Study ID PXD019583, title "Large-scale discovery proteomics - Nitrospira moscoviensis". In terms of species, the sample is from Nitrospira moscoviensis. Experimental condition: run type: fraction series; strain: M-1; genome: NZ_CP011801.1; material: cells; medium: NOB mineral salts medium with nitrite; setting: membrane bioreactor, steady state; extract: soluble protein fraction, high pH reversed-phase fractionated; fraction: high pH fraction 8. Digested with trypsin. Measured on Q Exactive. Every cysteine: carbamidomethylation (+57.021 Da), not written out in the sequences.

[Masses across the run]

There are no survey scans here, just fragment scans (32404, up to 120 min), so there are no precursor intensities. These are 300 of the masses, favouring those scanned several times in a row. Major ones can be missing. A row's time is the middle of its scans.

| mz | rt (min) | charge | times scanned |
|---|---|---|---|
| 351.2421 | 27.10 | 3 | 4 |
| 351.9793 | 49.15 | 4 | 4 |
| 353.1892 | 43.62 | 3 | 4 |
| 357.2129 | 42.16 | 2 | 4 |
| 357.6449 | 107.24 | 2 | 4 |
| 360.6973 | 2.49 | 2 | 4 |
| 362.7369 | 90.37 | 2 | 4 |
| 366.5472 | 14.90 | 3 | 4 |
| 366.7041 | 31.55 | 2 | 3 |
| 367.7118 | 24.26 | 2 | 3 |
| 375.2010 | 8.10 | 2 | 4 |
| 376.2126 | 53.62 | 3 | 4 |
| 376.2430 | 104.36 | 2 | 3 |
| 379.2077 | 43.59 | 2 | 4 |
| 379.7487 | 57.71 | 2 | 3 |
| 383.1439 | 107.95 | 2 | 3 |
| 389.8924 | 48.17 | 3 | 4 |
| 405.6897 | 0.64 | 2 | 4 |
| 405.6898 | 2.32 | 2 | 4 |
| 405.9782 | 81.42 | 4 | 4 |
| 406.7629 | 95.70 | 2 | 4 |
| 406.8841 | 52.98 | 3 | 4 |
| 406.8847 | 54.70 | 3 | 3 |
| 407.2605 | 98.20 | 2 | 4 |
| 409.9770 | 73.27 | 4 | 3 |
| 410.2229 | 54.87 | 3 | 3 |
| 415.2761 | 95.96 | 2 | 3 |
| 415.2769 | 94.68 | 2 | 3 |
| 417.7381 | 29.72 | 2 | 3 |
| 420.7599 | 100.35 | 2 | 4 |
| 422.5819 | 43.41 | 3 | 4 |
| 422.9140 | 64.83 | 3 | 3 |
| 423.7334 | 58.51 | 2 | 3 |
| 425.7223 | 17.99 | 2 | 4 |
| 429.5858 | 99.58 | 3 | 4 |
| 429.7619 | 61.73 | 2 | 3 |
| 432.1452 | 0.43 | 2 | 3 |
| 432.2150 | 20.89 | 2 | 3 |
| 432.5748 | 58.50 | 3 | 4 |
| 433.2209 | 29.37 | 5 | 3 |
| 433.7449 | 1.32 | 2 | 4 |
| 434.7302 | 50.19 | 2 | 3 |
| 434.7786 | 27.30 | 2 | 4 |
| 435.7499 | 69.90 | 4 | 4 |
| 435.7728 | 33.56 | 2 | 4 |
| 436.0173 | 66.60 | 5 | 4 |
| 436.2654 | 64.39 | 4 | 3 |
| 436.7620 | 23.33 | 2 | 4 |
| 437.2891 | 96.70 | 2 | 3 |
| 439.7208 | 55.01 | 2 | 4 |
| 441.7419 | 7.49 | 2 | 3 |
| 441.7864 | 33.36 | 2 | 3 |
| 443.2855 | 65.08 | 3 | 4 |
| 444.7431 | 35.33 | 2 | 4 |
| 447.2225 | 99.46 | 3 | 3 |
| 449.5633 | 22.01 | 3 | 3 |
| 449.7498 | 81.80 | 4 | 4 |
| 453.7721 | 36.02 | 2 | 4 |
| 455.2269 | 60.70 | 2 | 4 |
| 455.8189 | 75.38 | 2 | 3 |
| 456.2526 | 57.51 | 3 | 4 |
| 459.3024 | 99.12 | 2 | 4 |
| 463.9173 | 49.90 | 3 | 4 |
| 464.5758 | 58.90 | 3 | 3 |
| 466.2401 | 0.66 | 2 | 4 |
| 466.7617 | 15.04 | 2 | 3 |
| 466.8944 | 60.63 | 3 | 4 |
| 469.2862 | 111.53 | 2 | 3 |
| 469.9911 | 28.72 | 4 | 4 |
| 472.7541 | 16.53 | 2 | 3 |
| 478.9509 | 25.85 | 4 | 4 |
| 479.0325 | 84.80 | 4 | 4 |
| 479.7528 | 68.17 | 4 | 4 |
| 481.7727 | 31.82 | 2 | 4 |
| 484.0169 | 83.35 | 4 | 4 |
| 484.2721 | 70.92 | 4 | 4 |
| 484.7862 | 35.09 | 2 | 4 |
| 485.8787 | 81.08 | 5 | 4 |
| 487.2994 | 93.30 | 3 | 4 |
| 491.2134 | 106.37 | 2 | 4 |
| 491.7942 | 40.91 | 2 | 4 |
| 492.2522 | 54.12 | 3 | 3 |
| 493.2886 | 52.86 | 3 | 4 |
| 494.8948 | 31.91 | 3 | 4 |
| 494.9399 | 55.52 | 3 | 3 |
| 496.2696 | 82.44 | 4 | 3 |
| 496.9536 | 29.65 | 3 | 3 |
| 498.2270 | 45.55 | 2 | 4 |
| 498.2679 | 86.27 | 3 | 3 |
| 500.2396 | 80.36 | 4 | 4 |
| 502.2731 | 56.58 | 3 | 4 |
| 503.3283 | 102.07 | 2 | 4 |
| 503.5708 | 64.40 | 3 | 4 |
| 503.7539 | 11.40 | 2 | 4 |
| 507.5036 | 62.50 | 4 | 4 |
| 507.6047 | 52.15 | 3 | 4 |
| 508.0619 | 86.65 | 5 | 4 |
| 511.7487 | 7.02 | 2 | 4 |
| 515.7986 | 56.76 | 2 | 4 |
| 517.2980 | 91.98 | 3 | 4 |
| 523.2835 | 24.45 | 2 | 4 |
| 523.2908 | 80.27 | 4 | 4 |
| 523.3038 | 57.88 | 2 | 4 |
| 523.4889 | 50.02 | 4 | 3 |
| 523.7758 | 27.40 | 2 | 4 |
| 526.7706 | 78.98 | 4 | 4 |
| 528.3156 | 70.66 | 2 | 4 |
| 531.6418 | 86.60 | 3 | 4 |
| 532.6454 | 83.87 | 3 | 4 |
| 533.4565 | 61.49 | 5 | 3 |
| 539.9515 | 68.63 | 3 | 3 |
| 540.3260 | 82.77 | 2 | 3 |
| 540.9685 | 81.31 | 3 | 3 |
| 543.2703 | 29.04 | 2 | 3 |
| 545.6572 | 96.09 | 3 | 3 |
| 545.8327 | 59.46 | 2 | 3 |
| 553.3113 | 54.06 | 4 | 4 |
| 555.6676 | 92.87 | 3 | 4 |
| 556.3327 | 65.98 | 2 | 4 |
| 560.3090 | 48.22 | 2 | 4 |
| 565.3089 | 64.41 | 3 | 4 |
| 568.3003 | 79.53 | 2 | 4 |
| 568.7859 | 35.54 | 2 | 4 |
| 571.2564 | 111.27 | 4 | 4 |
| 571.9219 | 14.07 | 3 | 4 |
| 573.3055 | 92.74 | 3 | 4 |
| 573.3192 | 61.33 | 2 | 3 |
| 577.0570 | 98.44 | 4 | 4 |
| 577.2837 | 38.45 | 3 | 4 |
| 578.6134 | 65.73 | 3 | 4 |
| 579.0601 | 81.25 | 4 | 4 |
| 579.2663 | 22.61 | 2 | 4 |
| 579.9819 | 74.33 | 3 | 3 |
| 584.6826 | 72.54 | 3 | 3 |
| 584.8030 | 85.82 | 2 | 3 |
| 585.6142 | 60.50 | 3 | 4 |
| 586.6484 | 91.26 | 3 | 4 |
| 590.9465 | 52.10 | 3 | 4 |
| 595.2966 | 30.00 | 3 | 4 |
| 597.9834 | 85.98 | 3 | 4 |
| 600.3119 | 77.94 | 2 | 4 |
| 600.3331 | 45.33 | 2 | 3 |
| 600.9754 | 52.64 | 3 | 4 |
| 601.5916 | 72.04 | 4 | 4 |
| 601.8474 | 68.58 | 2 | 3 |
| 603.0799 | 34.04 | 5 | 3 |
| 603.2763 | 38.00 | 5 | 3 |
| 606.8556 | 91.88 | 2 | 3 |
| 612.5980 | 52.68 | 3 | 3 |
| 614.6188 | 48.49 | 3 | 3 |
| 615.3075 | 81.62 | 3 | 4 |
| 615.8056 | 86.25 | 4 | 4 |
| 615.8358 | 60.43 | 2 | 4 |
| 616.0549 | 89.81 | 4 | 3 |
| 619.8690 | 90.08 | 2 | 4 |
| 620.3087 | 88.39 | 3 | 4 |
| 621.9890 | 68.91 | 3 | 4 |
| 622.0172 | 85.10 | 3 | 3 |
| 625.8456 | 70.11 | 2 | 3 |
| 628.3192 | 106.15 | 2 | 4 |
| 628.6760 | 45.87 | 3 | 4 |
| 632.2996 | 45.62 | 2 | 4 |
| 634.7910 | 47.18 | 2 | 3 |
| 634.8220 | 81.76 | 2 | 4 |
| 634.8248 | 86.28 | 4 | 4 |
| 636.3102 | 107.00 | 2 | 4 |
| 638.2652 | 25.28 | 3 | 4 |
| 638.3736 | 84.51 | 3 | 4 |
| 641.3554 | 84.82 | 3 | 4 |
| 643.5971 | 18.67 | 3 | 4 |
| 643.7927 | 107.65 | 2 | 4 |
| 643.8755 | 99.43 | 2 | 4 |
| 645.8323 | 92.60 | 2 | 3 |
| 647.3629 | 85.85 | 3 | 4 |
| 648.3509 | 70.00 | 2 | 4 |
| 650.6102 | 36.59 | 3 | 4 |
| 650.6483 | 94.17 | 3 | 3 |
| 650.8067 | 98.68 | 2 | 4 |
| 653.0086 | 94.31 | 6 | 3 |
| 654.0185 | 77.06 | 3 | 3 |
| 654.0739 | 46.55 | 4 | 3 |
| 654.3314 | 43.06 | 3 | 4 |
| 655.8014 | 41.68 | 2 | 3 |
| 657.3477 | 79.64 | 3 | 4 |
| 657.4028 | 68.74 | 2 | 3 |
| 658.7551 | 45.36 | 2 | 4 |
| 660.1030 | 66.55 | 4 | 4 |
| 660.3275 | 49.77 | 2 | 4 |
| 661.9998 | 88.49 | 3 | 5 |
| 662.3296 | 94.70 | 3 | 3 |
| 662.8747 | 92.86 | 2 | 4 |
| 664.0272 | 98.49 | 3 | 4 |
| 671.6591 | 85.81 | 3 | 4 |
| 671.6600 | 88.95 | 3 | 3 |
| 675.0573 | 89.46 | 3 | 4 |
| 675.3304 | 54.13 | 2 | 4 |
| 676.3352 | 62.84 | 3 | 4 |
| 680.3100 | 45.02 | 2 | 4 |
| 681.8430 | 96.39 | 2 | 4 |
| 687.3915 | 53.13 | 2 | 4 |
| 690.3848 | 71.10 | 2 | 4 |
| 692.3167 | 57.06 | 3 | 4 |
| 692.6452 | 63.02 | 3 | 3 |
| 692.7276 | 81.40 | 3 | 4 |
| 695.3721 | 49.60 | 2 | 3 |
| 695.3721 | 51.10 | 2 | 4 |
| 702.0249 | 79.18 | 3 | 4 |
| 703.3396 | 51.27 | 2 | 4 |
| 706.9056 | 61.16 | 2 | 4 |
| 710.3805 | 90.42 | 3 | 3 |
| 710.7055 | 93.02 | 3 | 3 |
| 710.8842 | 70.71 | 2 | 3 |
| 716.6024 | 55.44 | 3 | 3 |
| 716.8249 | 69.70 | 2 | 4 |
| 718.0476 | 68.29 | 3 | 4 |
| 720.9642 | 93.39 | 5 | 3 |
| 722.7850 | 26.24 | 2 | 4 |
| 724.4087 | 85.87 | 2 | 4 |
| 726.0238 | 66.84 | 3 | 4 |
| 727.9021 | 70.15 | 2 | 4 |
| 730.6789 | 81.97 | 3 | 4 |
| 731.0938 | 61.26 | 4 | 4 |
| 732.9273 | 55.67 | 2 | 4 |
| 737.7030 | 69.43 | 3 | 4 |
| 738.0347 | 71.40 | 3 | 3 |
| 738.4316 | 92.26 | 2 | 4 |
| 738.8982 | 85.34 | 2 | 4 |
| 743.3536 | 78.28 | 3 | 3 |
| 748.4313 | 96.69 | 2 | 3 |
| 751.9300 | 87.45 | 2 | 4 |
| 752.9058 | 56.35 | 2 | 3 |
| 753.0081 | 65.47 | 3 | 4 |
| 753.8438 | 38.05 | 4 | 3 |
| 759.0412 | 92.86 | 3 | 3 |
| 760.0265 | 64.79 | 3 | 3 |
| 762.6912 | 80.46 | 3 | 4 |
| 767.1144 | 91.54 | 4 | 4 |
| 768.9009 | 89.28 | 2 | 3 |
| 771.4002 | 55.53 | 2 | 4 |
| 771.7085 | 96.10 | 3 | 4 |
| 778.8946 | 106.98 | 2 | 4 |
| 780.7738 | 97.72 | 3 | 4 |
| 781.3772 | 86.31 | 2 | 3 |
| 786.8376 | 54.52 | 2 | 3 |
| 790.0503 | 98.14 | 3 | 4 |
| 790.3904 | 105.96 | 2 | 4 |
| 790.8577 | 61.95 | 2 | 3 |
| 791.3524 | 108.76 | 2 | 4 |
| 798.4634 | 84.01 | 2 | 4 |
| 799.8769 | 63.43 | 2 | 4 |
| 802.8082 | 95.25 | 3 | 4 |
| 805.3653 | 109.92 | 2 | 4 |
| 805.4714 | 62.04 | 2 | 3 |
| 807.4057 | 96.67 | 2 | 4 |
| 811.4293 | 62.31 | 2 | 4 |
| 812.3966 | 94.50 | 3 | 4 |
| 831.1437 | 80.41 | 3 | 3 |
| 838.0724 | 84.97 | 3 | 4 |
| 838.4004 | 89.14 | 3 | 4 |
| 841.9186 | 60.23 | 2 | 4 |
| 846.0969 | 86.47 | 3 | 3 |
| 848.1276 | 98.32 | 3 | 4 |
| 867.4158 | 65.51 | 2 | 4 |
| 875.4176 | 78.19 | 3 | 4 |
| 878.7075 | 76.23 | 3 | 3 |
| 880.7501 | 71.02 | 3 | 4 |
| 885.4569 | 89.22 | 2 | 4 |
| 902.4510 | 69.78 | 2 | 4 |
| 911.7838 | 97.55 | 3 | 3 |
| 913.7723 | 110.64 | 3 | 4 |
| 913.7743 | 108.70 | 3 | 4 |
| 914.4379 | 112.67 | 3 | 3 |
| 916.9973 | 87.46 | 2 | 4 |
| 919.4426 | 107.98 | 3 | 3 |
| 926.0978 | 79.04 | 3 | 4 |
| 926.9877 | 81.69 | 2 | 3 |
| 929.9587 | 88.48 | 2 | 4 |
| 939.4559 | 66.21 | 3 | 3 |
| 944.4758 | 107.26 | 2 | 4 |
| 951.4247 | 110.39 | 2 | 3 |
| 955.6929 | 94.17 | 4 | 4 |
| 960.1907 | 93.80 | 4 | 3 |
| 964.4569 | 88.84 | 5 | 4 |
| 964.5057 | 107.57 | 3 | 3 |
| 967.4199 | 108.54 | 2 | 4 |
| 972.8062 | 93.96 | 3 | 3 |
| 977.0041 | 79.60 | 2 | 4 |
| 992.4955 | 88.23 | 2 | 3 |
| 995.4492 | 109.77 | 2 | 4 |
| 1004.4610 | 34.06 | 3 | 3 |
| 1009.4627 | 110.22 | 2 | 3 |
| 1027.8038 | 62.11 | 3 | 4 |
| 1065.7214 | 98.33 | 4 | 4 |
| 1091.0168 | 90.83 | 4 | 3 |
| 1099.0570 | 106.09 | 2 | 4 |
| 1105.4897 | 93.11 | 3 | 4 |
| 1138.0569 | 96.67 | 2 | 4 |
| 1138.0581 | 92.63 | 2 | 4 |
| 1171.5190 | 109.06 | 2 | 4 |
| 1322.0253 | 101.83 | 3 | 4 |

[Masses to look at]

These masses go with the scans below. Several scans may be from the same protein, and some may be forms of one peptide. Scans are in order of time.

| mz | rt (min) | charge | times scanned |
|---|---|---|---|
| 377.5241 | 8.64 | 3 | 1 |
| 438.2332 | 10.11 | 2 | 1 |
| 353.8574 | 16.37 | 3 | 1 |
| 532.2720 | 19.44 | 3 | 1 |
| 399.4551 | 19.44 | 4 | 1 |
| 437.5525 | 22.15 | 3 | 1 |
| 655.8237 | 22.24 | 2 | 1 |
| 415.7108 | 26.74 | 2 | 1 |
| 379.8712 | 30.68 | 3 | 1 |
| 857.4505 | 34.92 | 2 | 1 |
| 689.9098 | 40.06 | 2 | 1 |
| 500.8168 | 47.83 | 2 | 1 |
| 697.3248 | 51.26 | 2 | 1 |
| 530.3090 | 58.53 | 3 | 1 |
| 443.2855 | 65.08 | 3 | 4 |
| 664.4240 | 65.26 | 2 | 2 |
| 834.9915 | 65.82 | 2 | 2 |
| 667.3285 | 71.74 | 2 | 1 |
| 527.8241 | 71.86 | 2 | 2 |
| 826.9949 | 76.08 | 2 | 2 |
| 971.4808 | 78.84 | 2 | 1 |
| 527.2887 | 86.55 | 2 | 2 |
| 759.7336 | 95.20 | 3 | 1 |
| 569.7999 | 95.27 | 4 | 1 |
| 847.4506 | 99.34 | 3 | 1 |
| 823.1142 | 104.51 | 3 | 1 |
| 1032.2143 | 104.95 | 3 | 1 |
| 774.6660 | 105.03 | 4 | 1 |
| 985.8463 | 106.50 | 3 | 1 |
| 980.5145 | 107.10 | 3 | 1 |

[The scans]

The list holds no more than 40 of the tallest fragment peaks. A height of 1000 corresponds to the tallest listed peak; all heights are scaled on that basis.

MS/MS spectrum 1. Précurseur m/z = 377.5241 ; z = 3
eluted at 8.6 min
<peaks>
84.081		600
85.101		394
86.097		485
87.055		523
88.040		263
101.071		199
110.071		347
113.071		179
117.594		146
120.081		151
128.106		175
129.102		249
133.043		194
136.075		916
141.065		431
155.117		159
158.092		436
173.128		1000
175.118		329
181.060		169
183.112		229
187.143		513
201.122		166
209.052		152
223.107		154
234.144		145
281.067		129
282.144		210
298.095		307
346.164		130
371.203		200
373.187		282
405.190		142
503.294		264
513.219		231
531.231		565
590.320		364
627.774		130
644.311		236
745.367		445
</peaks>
Possible peptides:
1. NATVTICHSK: 0.99
Assignments: {"imm. K-NH3": 84.08, "imm. L/I": 86.10, "a1": 87.06, "imm. H": 110.07, "y1-H2O": 129.10, "imm. C(cam)": 133.04, "a2": 158.09, "y2": 234.14, "y3": 371.20, "y6++": 373.19, "y4-H2O": 513.22, "y4": 531.23, "y5": 644.31, "y6": 745.37}

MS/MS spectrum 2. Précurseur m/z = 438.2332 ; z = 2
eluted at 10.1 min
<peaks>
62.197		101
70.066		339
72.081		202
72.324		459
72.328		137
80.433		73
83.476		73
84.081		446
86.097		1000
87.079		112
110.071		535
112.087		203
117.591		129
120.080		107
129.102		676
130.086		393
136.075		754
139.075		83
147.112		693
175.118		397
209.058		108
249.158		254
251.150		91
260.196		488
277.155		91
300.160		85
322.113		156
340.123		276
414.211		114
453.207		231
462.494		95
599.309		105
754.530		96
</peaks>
Possible peptides:
1. YLHSDIK: 0.98
Assignments: {"imm. K-NH3": 84.08, "imm. L/I": 86.10, "imm. H": 110.07, "y1-H2O": 129.10, "y1-NH3": 130.09, "imm. Y": 136.08, "y1": 147.11, "a2": 249.16, "int LH": 251.15, "y2": 260.20, "b2": 277.16, "y5++": 300.16, "int HSD-H2O": 322.11, "int HSD": 340.12, "b3": 414.21, "int LHSD": 453.21, "y5": 599.31}

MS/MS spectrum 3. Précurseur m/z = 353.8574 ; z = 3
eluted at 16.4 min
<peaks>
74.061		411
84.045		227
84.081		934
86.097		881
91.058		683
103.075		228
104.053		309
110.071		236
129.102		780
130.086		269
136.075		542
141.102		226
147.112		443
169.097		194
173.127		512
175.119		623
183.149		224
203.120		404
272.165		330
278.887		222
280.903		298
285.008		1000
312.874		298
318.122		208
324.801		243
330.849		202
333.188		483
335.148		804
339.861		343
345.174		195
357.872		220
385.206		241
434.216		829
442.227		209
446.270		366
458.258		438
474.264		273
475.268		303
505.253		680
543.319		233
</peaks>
Possible peptides:
1. TKDLPAVCR: 0.99
Assignments: {"a1": 74.06, "imm. K-NH3": 84.08, "imm. L/I": 86.10, "y1": 175.12, "y2-NH3": 318.12, "y2": 335.15, "b3": 345.17, "y3": 434.22, "b4": 458.26, "y4": 505.25}

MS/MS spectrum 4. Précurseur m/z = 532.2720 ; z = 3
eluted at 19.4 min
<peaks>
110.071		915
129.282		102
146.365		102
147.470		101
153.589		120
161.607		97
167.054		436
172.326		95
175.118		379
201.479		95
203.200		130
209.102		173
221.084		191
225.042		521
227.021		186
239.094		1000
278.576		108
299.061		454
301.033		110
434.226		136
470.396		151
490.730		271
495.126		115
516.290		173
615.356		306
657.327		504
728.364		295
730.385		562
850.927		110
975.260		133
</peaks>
Possible peptides:
1. QRGTVDAHDVAQAAR: 0.90
Assignments: {"imm. H": 110.07, "y1": 175.12, "int AH": 209.10, "y8++": 434.23, "b9++": 490.73, "y5": 516.29, "y6": 615.36, "b6": 657.33, "b7": 728.36, "y7": 730.39}

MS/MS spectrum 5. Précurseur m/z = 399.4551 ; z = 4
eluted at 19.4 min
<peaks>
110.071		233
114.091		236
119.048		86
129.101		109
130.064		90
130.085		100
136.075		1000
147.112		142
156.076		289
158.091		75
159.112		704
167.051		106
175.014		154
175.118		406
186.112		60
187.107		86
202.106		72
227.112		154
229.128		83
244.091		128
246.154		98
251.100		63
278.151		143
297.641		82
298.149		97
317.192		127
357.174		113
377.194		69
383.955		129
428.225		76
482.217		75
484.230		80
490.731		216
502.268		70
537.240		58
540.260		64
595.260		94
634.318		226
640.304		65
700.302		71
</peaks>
Possible peptides:
1. QRGTVDAHDVAQAAR: 0.90
Assignments: {"imm. H": 110.07, "y1-NH3": 158.09, "y1": 175.12, "y2-NH3": 229.13, "y2": 246.15, "y3": 317.19, "y4-NH3": 428.23, "b9-NH3++": 482.22, "b9++": 490.73, "b10++": 540.26, "b6-NH3": 640.30}

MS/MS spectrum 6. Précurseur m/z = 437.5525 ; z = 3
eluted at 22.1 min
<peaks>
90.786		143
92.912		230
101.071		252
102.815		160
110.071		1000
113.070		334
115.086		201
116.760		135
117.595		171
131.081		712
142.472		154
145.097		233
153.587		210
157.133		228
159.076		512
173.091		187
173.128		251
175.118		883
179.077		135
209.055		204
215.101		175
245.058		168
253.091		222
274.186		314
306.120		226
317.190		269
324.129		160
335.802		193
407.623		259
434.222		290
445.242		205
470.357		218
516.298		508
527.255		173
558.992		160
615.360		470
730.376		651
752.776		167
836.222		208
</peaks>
Compared with scan 4, the neutral mass is about 284.16 Da lighter. Recurring here: that scan's y1, y5, y6, y7 and y8++.
Possible peptides:
1. GTVDAHDVAQAAR: 0.99
Assignments: {"imm. Q": 101.07, "imm. H": 110.07, "a2": 131.08, "b2": 159.08, "y1": 175.12, "int VD": 215.10, "int HD": 253.09, "y3": 317.19, "int DAH": 324.13, "y8++": 434.22, "y5": 516.30, "y10++": 527.26, "y6": 615.36, "y7": 730.38}

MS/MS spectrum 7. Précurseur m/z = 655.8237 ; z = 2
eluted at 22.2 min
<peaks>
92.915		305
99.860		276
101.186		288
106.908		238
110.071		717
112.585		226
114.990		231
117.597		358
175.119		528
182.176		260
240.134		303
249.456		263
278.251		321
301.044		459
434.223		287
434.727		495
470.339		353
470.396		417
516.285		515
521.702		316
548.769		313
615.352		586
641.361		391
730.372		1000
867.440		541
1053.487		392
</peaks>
Same neutral mass as scan 6, in a different charge state and at about the same time. Recurring here: that scan's y1, y5, y6, y7 and y8++.
Possible peptides:
1. GTVDAHDVAQAAR: 0.99
Assignments: {"imm. H": 110.07, "y1": 175.12, "b3-H2O": 240.13, "y8++": 434.22, "y5": 516.29, "y6": 615.35, "y7": 730.37, "y8": 867.44, "y10": 1053.49}

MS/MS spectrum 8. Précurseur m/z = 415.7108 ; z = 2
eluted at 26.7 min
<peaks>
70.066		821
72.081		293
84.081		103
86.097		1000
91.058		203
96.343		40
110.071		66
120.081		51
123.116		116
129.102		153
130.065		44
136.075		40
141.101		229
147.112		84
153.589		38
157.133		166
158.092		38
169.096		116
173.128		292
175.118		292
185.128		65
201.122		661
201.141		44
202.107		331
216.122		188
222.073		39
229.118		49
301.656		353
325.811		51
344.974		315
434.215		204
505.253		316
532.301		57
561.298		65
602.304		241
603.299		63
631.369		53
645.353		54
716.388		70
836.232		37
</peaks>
Compared with scan 3, the neutral mass is about 229.14 Da lighter. The peaks in common include scan 3's y1, y3 and y4. Shifted by that mass: scan 3's b4 to 229.12 (b2 here).
Possible peptides:
1. DLPAVCR: 0.99
Assignments: {"imm. P": 70.07, "imm. V": 72.08, "imm. L/I": 86.10, "int PA-CO": 141.10, "y1-NH3": 158.09, "int PA": 169.10, "y1": 175.12, "a2": 201.12, "b2": 229.12, "y5++": 301.66, "y3": 434.22, "y4": 505.25, "y5": 602.30}

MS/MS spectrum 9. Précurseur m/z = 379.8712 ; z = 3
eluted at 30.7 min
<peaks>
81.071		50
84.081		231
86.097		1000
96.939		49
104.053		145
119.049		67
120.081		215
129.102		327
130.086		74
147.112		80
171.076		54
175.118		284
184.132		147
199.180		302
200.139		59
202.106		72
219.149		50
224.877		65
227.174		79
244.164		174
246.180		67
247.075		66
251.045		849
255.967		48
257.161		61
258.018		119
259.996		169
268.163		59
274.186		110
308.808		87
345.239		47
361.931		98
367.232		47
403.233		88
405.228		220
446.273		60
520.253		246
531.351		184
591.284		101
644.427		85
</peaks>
Possible peptides:
1. AKFVTADMVR: 0.99
Assignments: {"imm. K-NH3": 84.08, "imm. M": 104.05, "imm. F": 120.08, "y1": 175.12, "b2": 200.14, "y2-NH3": 257.16, "y2": 274.19, "y3": 405.23, "b4": 446.27, "y4": 520.25, "y5": 591.28}

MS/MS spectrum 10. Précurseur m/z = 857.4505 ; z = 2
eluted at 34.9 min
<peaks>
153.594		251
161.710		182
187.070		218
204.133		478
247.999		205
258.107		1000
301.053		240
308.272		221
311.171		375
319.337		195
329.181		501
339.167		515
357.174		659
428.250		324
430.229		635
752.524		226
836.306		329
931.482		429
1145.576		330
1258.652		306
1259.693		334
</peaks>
Possible peptides:
1. EGAVVIDVGTNKTPEGK: 0.99
Assignments: {"b2": 187.07, "y2": 204.13, "b3": 258.11, "a4": 329.18, "b4-H2O": 339.17, "b4": 357.17, "y4": 430.23, "y9": 931.48, "y11": 1145.58, "y12": 1258.65}

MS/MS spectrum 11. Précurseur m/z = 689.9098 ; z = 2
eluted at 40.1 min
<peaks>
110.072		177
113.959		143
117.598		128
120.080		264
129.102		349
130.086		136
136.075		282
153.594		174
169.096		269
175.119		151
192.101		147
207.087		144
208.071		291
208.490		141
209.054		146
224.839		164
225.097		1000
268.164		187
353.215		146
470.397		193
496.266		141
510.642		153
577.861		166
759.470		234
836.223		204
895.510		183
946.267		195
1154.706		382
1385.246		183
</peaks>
Possible peptides: not identified

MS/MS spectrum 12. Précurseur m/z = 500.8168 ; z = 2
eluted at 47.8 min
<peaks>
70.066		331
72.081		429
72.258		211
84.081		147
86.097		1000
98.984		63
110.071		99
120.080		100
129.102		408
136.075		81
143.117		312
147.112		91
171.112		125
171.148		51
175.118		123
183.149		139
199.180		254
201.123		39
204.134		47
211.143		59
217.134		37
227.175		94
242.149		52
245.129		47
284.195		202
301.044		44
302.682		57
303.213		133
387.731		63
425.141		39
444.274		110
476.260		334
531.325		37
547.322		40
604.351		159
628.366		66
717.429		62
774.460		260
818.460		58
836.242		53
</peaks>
Possible peptides:
1. LLGIKPFGR: 0.99
Assignments: {"imm. P": 70.07, "imm. K-NH3": 84.08, "imm. L/I": 86.10, "imm. F": 120.08, "int LG-CO": 143.12, "int LG": 171.11, "y1": 175.12, "a2": 199.18, "int PF-CO": 217.13, "b2": 227.18, "int PF": 245.13, "b3": 284.20, "y5++": 302.68, "y7++": 387.73, "y8++": 444.27, "y4": 476.26, "y5": 604.35, "y6": 717.43, "y7": 774.46}

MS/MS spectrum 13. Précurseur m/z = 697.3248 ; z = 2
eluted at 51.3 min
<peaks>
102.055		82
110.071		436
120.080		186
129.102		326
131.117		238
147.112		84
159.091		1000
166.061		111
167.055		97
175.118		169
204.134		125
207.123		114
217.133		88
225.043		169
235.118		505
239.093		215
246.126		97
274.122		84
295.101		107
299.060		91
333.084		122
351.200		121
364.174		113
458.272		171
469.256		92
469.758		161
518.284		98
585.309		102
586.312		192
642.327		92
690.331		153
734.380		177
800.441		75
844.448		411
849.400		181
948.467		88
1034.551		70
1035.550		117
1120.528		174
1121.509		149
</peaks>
Possible peptides:
1. LCGDVDFEPVSR: 0.99
Assignments: {"imm. E": 102.06, "imm. F": 120.08, "y1": 175.12, "a2": 246.13, "b2": 274.12, "y4": 458.27, "y6": 734.38, "y7": 849.40, "y8": 948.47, "y10": 1120.53}

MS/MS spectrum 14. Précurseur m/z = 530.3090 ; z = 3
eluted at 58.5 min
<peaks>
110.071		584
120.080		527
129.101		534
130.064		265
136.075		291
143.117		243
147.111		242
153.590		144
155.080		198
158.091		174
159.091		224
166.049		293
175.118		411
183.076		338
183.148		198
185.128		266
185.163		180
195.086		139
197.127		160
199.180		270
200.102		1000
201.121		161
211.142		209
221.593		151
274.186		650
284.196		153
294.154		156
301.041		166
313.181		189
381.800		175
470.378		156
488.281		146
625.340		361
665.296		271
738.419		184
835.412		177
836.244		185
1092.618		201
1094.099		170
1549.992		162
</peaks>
Possible peptides:
1. AQILASGPLIHEALR: 0.99
Assignments: {"imm. H": 110.07, "y1-NH3": 158.09, "y1": 175.12, "b2-NH3": 183.08, "b2": 200.10, "b3": 313.18, "y4": 488.28, "y5": 625.34, "b8": 738.42, "y10": 1092.62}

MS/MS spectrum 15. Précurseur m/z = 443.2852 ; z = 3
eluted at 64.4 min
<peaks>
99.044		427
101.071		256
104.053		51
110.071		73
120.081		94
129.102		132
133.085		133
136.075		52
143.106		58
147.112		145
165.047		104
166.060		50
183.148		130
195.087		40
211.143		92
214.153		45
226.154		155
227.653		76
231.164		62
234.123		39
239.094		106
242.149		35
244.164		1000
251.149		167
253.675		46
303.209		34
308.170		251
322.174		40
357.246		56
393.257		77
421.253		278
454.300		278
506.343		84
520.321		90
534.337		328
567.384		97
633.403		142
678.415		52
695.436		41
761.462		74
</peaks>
Possible peptides:
1. IHGILVQLPLPK: 0.99
Assignments: {"imm. Q": 101.07, "imm. H": 110.07, "y1-H2O": 129.10, "y1": 147.11, "int LP-CO": 183.15, "int HG": 195.09, "int LP": 211.14, "int QL-CO": 214.15, "y2-H2O": 226.15, "y4++": 227.65, "int QL": 242.15, "y2": 244.16, "b2": 251.15, "b3": 308.17, "y3": 357.25, "a4": 393.26, "b4": 421.25, "y4": 454.30, "a5": 506.34, "b5": 534.34, "y5": 567.38, "b6": 633.40, "y6-NH3": 678.42, "y6": 695.44, "b7": 761.46}

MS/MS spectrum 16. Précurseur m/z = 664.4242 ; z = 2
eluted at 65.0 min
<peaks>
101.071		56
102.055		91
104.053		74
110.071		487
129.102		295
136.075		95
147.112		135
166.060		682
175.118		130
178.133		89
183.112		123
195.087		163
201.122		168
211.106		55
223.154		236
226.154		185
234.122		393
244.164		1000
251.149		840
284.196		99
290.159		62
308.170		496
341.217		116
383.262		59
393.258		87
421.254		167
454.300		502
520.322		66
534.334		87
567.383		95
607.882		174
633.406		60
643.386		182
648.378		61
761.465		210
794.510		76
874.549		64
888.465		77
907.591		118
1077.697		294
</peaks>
The same neutral mass as scan 15, in a different charge state. The peaks in common include that scan's b4, b5, b6, b7, y1, y2, y4 and y5.
Possible peptides:
1. IHGILVQLPLPK: 0.99
Assignments: {"imm. Q": 101.07, "imm. H": 110.07, "y1-H2O": 129.10, "y1": 147.11, "int HG": 195.09, "a2": 223.15, "y2-H2O": 226.15, "y2": 244.16, "b2": 251.15, "int GIL": 284.20, "b3-H2O": 290.16, "b3": 308.17, "int LVQ": 341.22, "int GILV": 383.26, "a4": 393.26, "b4": 421.25, "y4": 454.30, "b5": 534.33, "y5": 567.38, "y11++": 607.88, "b6": 633.41, "b7": 761.47, "y7": 794.51, "b8": 874.55, "y8": 907.59, "y10": 1077.70}

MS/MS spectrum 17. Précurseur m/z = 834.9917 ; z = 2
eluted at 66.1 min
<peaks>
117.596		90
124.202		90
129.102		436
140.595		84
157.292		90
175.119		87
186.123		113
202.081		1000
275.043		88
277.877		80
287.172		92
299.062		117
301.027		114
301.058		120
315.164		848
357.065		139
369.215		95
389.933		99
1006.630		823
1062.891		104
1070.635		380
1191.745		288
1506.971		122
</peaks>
Possible peptides:
1. SNIVGKPLALM[+15.9949]LLQR: 0.90
Assignments: {"y1": 175.12, "int GK": 186.12, "b2": 202.08, "a3": 287.17, "b3": 315.16, "y9": 1070.64}

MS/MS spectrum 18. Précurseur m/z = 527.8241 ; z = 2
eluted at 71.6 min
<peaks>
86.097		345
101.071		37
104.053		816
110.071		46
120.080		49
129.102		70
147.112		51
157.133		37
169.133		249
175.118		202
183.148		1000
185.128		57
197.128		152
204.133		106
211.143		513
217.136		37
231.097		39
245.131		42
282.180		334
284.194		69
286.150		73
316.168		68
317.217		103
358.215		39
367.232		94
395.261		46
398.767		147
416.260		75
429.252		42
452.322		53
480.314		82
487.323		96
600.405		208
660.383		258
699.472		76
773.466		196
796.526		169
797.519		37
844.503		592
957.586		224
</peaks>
Possible peptides:
1. PLALMLLQR: 0.99
Assignments: {"imm. L/I": 86.10, "imm. Q": 101.07, "imm. M": 104.05, "int LA-CO": 157.13, "y1": 175.12, "a2": 183.15, "int LA": 185.13, "b2": 211.14, "int LM-CO": 217.14, "int LM": 245.13, "b3": 282.18, "y2-NH3": 286.15, "int ALM": 316.17, "int LML": 358.22, "b4": 395.26, "y3": 416.26, "int LALM": 429.25, "y5": 660.38, "y6": 773.47, "y7": 844.50, "y8": 957.59}

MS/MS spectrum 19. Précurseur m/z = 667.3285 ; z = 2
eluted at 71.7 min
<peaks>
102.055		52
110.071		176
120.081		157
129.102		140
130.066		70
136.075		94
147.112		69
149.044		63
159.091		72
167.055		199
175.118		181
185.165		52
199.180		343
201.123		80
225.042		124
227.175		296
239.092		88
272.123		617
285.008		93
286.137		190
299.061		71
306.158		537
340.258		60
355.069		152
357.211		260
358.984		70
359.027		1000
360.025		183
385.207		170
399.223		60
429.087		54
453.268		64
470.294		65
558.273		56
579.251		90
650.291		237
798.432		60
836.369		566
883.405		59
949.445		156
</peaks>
Possible peptides:
1. VGDLIWAASDMR: 0.99
Assignments: {"a2": 129.10, "imm. W": 159.09, "y1": 175.12, "b3": 272.12, "int GDL": 286.14, "y2": 306.16, "a4": 357.21, "b4": 385.21, "int GDLI": 399.22, "y5": 579.25, "y6": 650.29, "y7": 836.37, "y8": 949.45}

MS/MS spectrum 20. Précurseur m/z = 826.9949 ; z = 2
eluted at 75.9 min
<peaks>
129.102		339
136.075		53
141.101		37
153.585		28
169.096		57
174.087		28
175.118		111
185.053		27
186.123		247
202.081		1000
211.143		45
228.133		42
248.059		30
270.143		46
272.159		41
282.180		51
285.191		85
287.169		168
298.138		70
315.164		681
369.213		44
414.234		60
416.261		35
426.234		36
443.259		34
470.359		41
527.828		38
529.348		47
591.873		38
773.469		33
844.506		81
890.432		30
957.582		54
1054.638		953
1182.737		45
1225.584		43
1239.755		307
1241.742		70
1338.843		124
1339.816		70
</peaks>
Compared with scan 17, this peptide measures about 15.99 Da lighter. The peaks in common include scan 17's b2, b3 and y1. Shifted by that mass: scan 17's y9 to 1054.64.
Possible peptides:
1. SNIVGKPLALMLLQR: 0.99
Assignments: {"a2": 174.09, "y1": 175.12, "b2-NH3": 185.05, "int GK": 186.12, "b2": 202.08, "int PL": 211.14, "int NI": 228.13, "int PLA": 282.18, "int VGK": 285.19, "a3": 287.17, "b3-NH3": 298.14, "b3": 315.16, "b4": 414.23, "y3": 416.26, "y9++": 527.83, "y4": 529.35, "y10++": 591.87, "y6": 773.47, "y7": 844.51, "y8": 957.58, "y9": 1054.64, "y10": 1182.74, "y11": 1239.76, "y12": 1338.84}

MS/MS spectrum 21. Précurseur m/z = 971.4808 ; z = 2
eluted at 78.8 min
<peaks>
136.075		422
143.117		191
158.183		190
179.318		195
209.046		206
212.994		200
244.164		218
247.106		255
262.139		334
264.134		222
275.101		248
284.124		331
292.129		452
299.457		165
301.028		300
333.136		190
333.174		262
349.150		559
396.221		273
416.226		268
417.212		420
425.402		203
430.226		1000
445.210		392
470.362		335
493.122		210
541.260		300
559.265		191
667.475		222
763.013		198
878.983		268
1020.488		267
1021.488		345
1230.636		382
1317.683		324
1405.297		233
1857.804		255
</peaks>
Possible peptides:
1. QYGIYSPIGQLYEPADK: 0.99
Assignments: {"imm. Y": 136.08, "y2": 262.14, "a2": 264.13, "b2-NH3": 275.10, "int PAD": 284.12, "b2": 292.13, "y3": 333.17, "b3": 349.15, "int PIGQ": 396.22, "y4": 430.23, "b4-NH3": 445.21, "y5-H2O": 541.26, "y5": 559.27, "y9": 1020.49, "y11": 1230.64, "y12": 1317.68}

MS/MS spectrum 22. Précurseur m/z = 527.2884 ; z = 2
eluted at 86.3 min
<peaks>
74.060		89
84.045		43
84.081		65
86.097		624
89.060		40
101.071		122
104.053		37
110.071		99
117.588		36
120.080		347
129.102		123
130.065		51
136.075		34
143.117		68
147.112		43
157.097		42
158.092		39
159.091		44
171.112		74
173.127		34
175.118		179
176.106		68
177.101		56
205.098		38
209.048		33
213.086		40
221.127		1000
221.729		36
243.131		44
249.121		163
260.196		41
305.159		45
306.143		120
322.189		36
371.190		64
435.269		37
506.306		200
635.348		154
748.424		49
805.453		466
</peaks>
Possible peptides:
1. TFGLEALFR: 0.99
Assignments: {"a1": 74.06, "imm. E-H2O": 84.05, "imm. L/I": 86.10, "imm. F": 120.08, "int GL-CO": 143.12, "y1-NH3": 158.09, "int GL": 171.11, "y1": 175.12, "int FG-CO": 177.10, "int FG": 205.10, "a2": 221.13, "int LE": 243.13, "b2": 249.12, "y2-NH3": 305.16, "b3": 306.14, "y2": 322.19, "int GLEA": 371.19, "y3": 435.27, "y4": 506.31, "y5": 635.35, "y6": 748.42, "y7": 805.45}

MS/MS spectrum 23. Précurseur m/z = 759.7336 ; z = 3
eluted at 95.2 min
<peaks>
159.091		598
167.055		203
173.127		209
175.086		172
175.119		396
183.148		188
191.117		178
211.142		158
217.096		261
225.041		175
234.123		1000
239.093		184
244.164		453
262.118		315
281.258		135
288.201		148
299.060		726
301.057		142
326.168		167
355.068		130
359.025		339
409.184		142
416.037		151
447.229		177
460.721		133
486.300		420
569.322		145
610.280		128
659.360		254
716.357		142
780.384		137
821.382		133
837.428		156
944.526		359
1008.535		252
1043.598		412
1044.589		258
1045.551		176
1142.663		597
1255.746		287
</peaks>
Possible peptides:
1. NFFETSSAHIVVATLYALHR selected as M+1: 0.90
Assignments: {"y1": 175.12, "a2": 234.12, "b2": 262.12, "b3": 409.18, "y5": 659.36, "y8": 944.53, "y9": 1043.60, "y10": 1142.66, "y11": 1255.75}

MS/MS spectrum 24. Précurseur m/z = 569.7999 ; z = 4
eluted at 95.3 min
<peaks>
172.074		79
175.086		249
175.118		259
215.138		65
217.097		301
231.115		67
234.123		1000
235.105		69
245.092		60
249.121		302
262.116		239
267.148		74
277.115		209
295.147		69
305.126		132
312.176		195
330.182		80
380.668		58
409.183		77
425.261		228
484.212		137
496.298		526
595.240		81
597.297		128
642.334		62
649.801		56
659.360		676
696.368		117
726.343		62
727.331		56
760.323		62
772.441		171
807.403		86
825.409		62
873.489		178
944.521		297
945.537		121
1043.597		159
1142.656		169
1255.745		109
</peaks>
Possible peptides:
1. NFFETSSAHIVVATLYALHR: 0.99
Assignments: {"y1": 175.12, "int TL": 215.14, "a2": 234.12, "int YA": 235.11, "b2-NH3": 245.09, "int FE-CO": 249.12, "b2": 262.12, "int FE": 277.12, "y2-NH3": 295.15, "y2": 312.18, "y5++": 330.18, "b3": 409.18, "y3": 425.26, "y4": 496.30, "y5-NH3": 642.33, "y5": 659.36, "y6": 772.44, "y7": 873.49, "y8": 944.52, "y9": 1043.60, "y10": 1142.66, "y11": 1255.75}

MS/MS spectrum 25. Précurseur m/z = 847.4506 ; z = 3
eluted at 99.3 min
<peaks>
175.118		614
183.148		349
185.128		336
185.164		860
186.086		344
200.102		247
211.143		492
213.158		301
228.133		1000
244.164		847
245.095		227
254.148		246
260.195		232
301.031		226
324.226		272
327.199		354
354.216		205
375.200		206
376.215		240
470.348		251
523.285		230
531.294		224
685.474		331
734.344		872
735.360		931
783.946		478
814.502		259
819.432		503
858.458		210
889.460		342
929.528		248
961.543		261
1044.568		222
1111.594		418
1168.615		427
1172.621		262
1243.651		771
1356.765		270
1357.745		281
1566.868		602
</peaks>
Possible peptides:
1. VIWGSEWDPLLAQDDEGLLVKR selected as M+1: 0.90
Assignments: {"y1": 175.12, "a2": 185.16, "b2": 213.16, "int PLL": 324.23, "y6": 685.47, "y14++": 783.95, "y7": 814.50, "y8": 929.53, "y9": 1044.57, "y10": 1172.62, "y11": 1243.65, "y12": 1356.77, "y14": 1566.87}

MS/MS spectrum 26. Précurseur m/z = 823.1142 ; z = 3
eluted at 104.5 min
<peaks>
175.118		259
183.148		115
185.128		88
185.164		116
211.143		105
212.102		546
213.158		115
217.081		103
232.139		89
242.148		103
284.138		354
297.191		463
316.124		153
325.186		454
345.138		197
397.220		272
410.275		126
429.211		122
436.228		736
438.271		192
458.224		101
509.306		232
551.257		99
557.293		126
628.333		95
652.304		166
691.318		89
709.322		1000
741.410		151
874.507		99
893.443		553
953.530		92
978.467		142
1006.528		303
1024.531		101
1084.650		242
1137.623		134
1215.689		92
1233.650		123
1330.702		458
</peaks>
Possible peptides:
1. LVSEQIAPWLPGGLLALGTDGFGR: 0.99
Assignments: {"y1": 175.12, "int LP-CO": 183.15, "int IA": 185.13, "a2": 185.16, "int LP": 211.14, "int PGG": 212.10, "b2": 213.16, "int SE": 217.08, "y2": 232.14, "int QI": 242.15, "int PW": 284.14, "int LPGG": 325.19, "int SEQ": 345.14, "int PWL": 397.22, "y4": 436.23, "int PGGLL": 438.27, "int SEQI": 458.22, "int PGGLLA": 509.31, "y5": 551.26, "b5": 557.29, "y6": 652.30, "y7-H2O": 691.32, "y7": 709.32, "b7": 741.41, "y9": 893.44, "y10": 1006.53, "b9": 1024.53, "b10": 1137.62, "y13": 1233.65, "y14": 1330.70}

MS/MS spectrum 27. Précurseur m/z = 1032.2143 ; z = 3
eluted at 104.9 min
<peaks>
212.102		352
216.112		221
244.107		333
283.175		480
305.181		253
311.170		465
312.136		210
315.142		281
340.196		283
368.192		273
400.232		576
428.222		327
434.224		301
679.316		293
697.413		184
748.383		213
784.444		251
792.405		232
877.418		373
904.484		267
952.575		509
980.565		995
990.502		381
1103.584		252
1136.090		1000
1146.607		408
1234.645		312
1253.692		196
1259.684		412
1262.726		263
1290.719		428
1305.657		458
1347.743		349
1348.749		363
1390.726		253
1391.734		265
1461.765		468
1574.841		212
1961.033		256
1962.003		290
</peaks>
Possible peptides:
1. LAGWISPVPGGVGPMTIAMLLENTVESAKR: 0.90
Assignments: {"int PGG": 212.10, "int VPGG": 311.17, "int AGW": 315.14, "int PGGVG": 368.19, "a4": 400.23, "b4": 428.22, "y8": 904.48, "y22++": 1136.09, "y10": 1146.61, "y11": 1259.68, "y12": 1390.73, "y12 isotope": 1391.73, "y13": 1461.77, "y14": 1574.84, "y18": 1961.03}

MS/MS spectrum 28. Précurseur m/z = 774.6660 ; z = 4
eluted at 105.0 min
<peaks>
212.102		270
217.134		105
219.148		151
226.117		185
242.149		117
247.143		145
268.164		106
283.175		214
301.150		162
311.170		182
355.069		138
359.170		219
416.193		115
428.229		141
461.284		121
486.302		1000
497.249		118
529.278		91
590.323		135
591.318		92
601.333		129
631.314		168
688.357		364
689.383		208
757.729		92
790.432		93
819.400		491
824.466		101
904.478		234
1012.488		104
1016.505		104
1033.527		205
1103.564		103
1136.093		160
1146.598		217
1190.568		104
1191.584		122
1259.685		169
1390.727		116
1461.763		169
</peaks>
Possible peptides:
1. LAGWISPVPGGVGPMTIAMLLENTVESAKR selected as M+1: 0.90
Assignments: {"int PGG": 212.10, "b3": 242.15, "int VPGG": 311.17, "b4": 428.23, "y4": 461.28, "y5": 590.32, "y6": 689.38, "y22+++": 757.73, "y7": 790.43, "b8": 824.47, "y8": 904.48, "y9-NH3": 1016.51, "y9": 1033.53, "y22++": 1136.09, "y10": 1146.60, "y11": 1259.69, "y12": 1390.73, "y13": 1461.76}

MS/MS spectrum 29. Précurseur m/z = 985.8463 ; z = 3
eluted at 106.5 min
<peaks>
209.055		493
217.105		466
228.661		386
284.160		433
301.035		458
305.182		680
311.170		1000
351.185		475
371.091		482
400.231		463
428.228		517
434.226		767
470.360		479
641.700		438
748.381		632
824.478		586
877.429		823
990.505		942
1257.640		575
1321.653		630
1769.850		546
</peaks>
Possible peptides:
1. LAGWISPVPGGVGPMTIAM[+15.9949]LLENTVESAK selected as M+1: 0.85
2. none of these: 0.15
Assignments: {"int SPV": 284.16, "y3": 305.18, "int VPGG": 311.17, "a4": 400.23, "b4": 428.23, "y4": 434.23, "y7": 748.38, "b8": 824.48, "y8": 877.43, "y9": 990.51, "y12": 1321.65}

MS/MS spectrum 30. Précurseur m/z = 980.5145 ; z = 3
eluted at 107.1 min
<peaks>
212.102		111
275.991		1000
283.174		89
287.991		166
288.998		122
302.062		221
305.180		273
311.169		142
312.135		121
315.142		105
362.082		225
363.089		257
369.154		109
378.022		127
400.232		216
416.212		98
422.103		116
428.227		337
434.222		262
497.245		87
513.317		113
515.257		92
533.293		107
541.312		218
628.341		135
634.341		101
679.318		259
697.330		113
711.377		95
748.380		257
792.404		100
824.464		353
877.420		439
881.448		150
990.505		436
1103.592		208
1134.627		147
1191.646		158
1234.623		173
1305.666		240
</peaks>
Possible peptides:
1. LAGWISPVPGGVGPMTIAMLLENTVESAK selected as M+1: 0.99
Assignments: {"int PGG": 212.10, "y3": 305.18, "int VPGG": 311.17, "int AGW": 315.14, "a4": 400.23, "y4-H2O": 416.21, "b4": 428.23, "y4": 434.22, "a5": 513.32, "y5": 533.29, "b5": 541.31, "b6": 628.34, "y6": 634.34, "y7": 748.38, "b8": 824.46, "y8": 877.42, "y9": 990.51, "y10": 1103.59, "b12": 1134.63, "b13": 1191.65, "y11": 1234.62, "y12": 1305.67}

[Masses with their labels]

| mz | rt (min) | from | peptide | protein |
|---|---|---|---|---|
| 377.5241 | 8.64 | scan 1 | NATVTICHSK | folD |
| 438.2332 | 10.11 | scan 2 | YLHSDIK | uvrB |
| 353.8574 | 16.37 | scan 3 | TKDLPAVCR | folD |
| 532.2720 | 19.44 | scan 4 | QRGTVDAHDVAQAAR | pdhA |
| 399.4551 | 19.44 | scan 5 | QRGTVDAHDVAQAAR | pdhA |
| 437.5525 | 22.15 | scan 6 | GTVDAHDVAQAAR | pdhA |
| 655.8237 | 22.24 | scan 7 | GTVDAHDVAQAAR | pdhA |
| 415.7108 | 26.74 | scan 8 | DLPAVCR | folD |
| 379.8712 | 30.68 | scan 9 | AKFVTADMVR | folD |
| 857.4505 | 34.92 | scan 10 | EGAVVIDVGTNKTPEGK | folD |
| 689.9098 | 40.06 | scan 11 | no label | - |
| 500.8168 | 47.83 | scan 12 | LLGIKPFGR | pdhA |
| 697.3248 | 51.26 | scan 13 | LCGDVDFEPVSR | folD |
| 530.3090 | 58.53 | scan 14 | AQILASGPLIHEALR | pdhA |
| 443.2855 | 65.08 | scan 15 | IHGILVQLPLPK | folD |
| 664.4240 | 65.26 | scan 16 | IHGILVQLPLPK | folD |
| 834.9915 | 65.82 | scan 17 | SNIVGKPLALM[+15.9949]LLQR | folD |
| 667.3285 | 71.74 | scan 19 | VGDLIWAASDMR | pdhA |
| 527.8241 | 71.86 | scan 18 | PLALMLLQR | folD |
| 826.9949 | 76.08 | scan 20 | SNIVGKPLALMLLQR | folD |
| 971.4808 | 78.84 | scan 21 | QYGIYSPIGQLYEPADK | pdhA |
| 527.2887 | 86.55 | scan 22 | TFGLEALFR | pdhA |
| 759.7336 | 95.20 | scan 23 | NFFETSSAHIVVATLYALHR selected as M+1 | pdhA |
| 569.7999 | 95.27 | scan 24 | NFFETSSAHIVVATLYALHR | pdhA |
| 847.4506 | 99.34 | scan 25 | VIWGSEWDPLLAQDDEGLLVKR selected as M+1 | pdhA |
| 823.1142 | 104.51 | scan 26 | LVSEQIAPWLPGGLLALGTDGFGR | pdhA |
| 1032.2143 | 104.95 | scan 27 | LAGWISPVPGGVGPMTIAMLLENTVESAKR | folD |
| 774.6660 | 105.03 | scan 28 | LAGWISPVPGGVGPMTIAMLLENTVESAKR selected as M+1 | folD |
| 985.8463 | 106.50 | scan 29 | LAGWISPVPGGVGPMTIAM[+15.9949]LLENTVESAK selected as M+1 | folD |
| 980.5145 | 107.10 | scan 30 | LAGWISPVPGGVGPMTIAMLLENTVESAK selected as M+1 | folD |

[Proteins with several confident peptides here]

- Scans 1, 3, 8, 9, 10, 13, 15, 16, 17, 18, 20, 27, 28, 29 and 30: 11 peptides of Bifunctional protein FolD (folD, A0A0K2G8C4). These scans cover residues 92-103, 168-201 and 213-281 of its 286 residues.
- Scans 4, 5, 6, 7, 12, 14, 19, 21, 22, 23, 24, 25 and 26: 10 peptides of Pyruvate dehydrogenase E1 component (pdhA, A0A0K2GIK6). These scans cover residues 297-318, 510-518, 530-555, 612-623, 731-745, 813-836 and 845-879 of its 893 residues.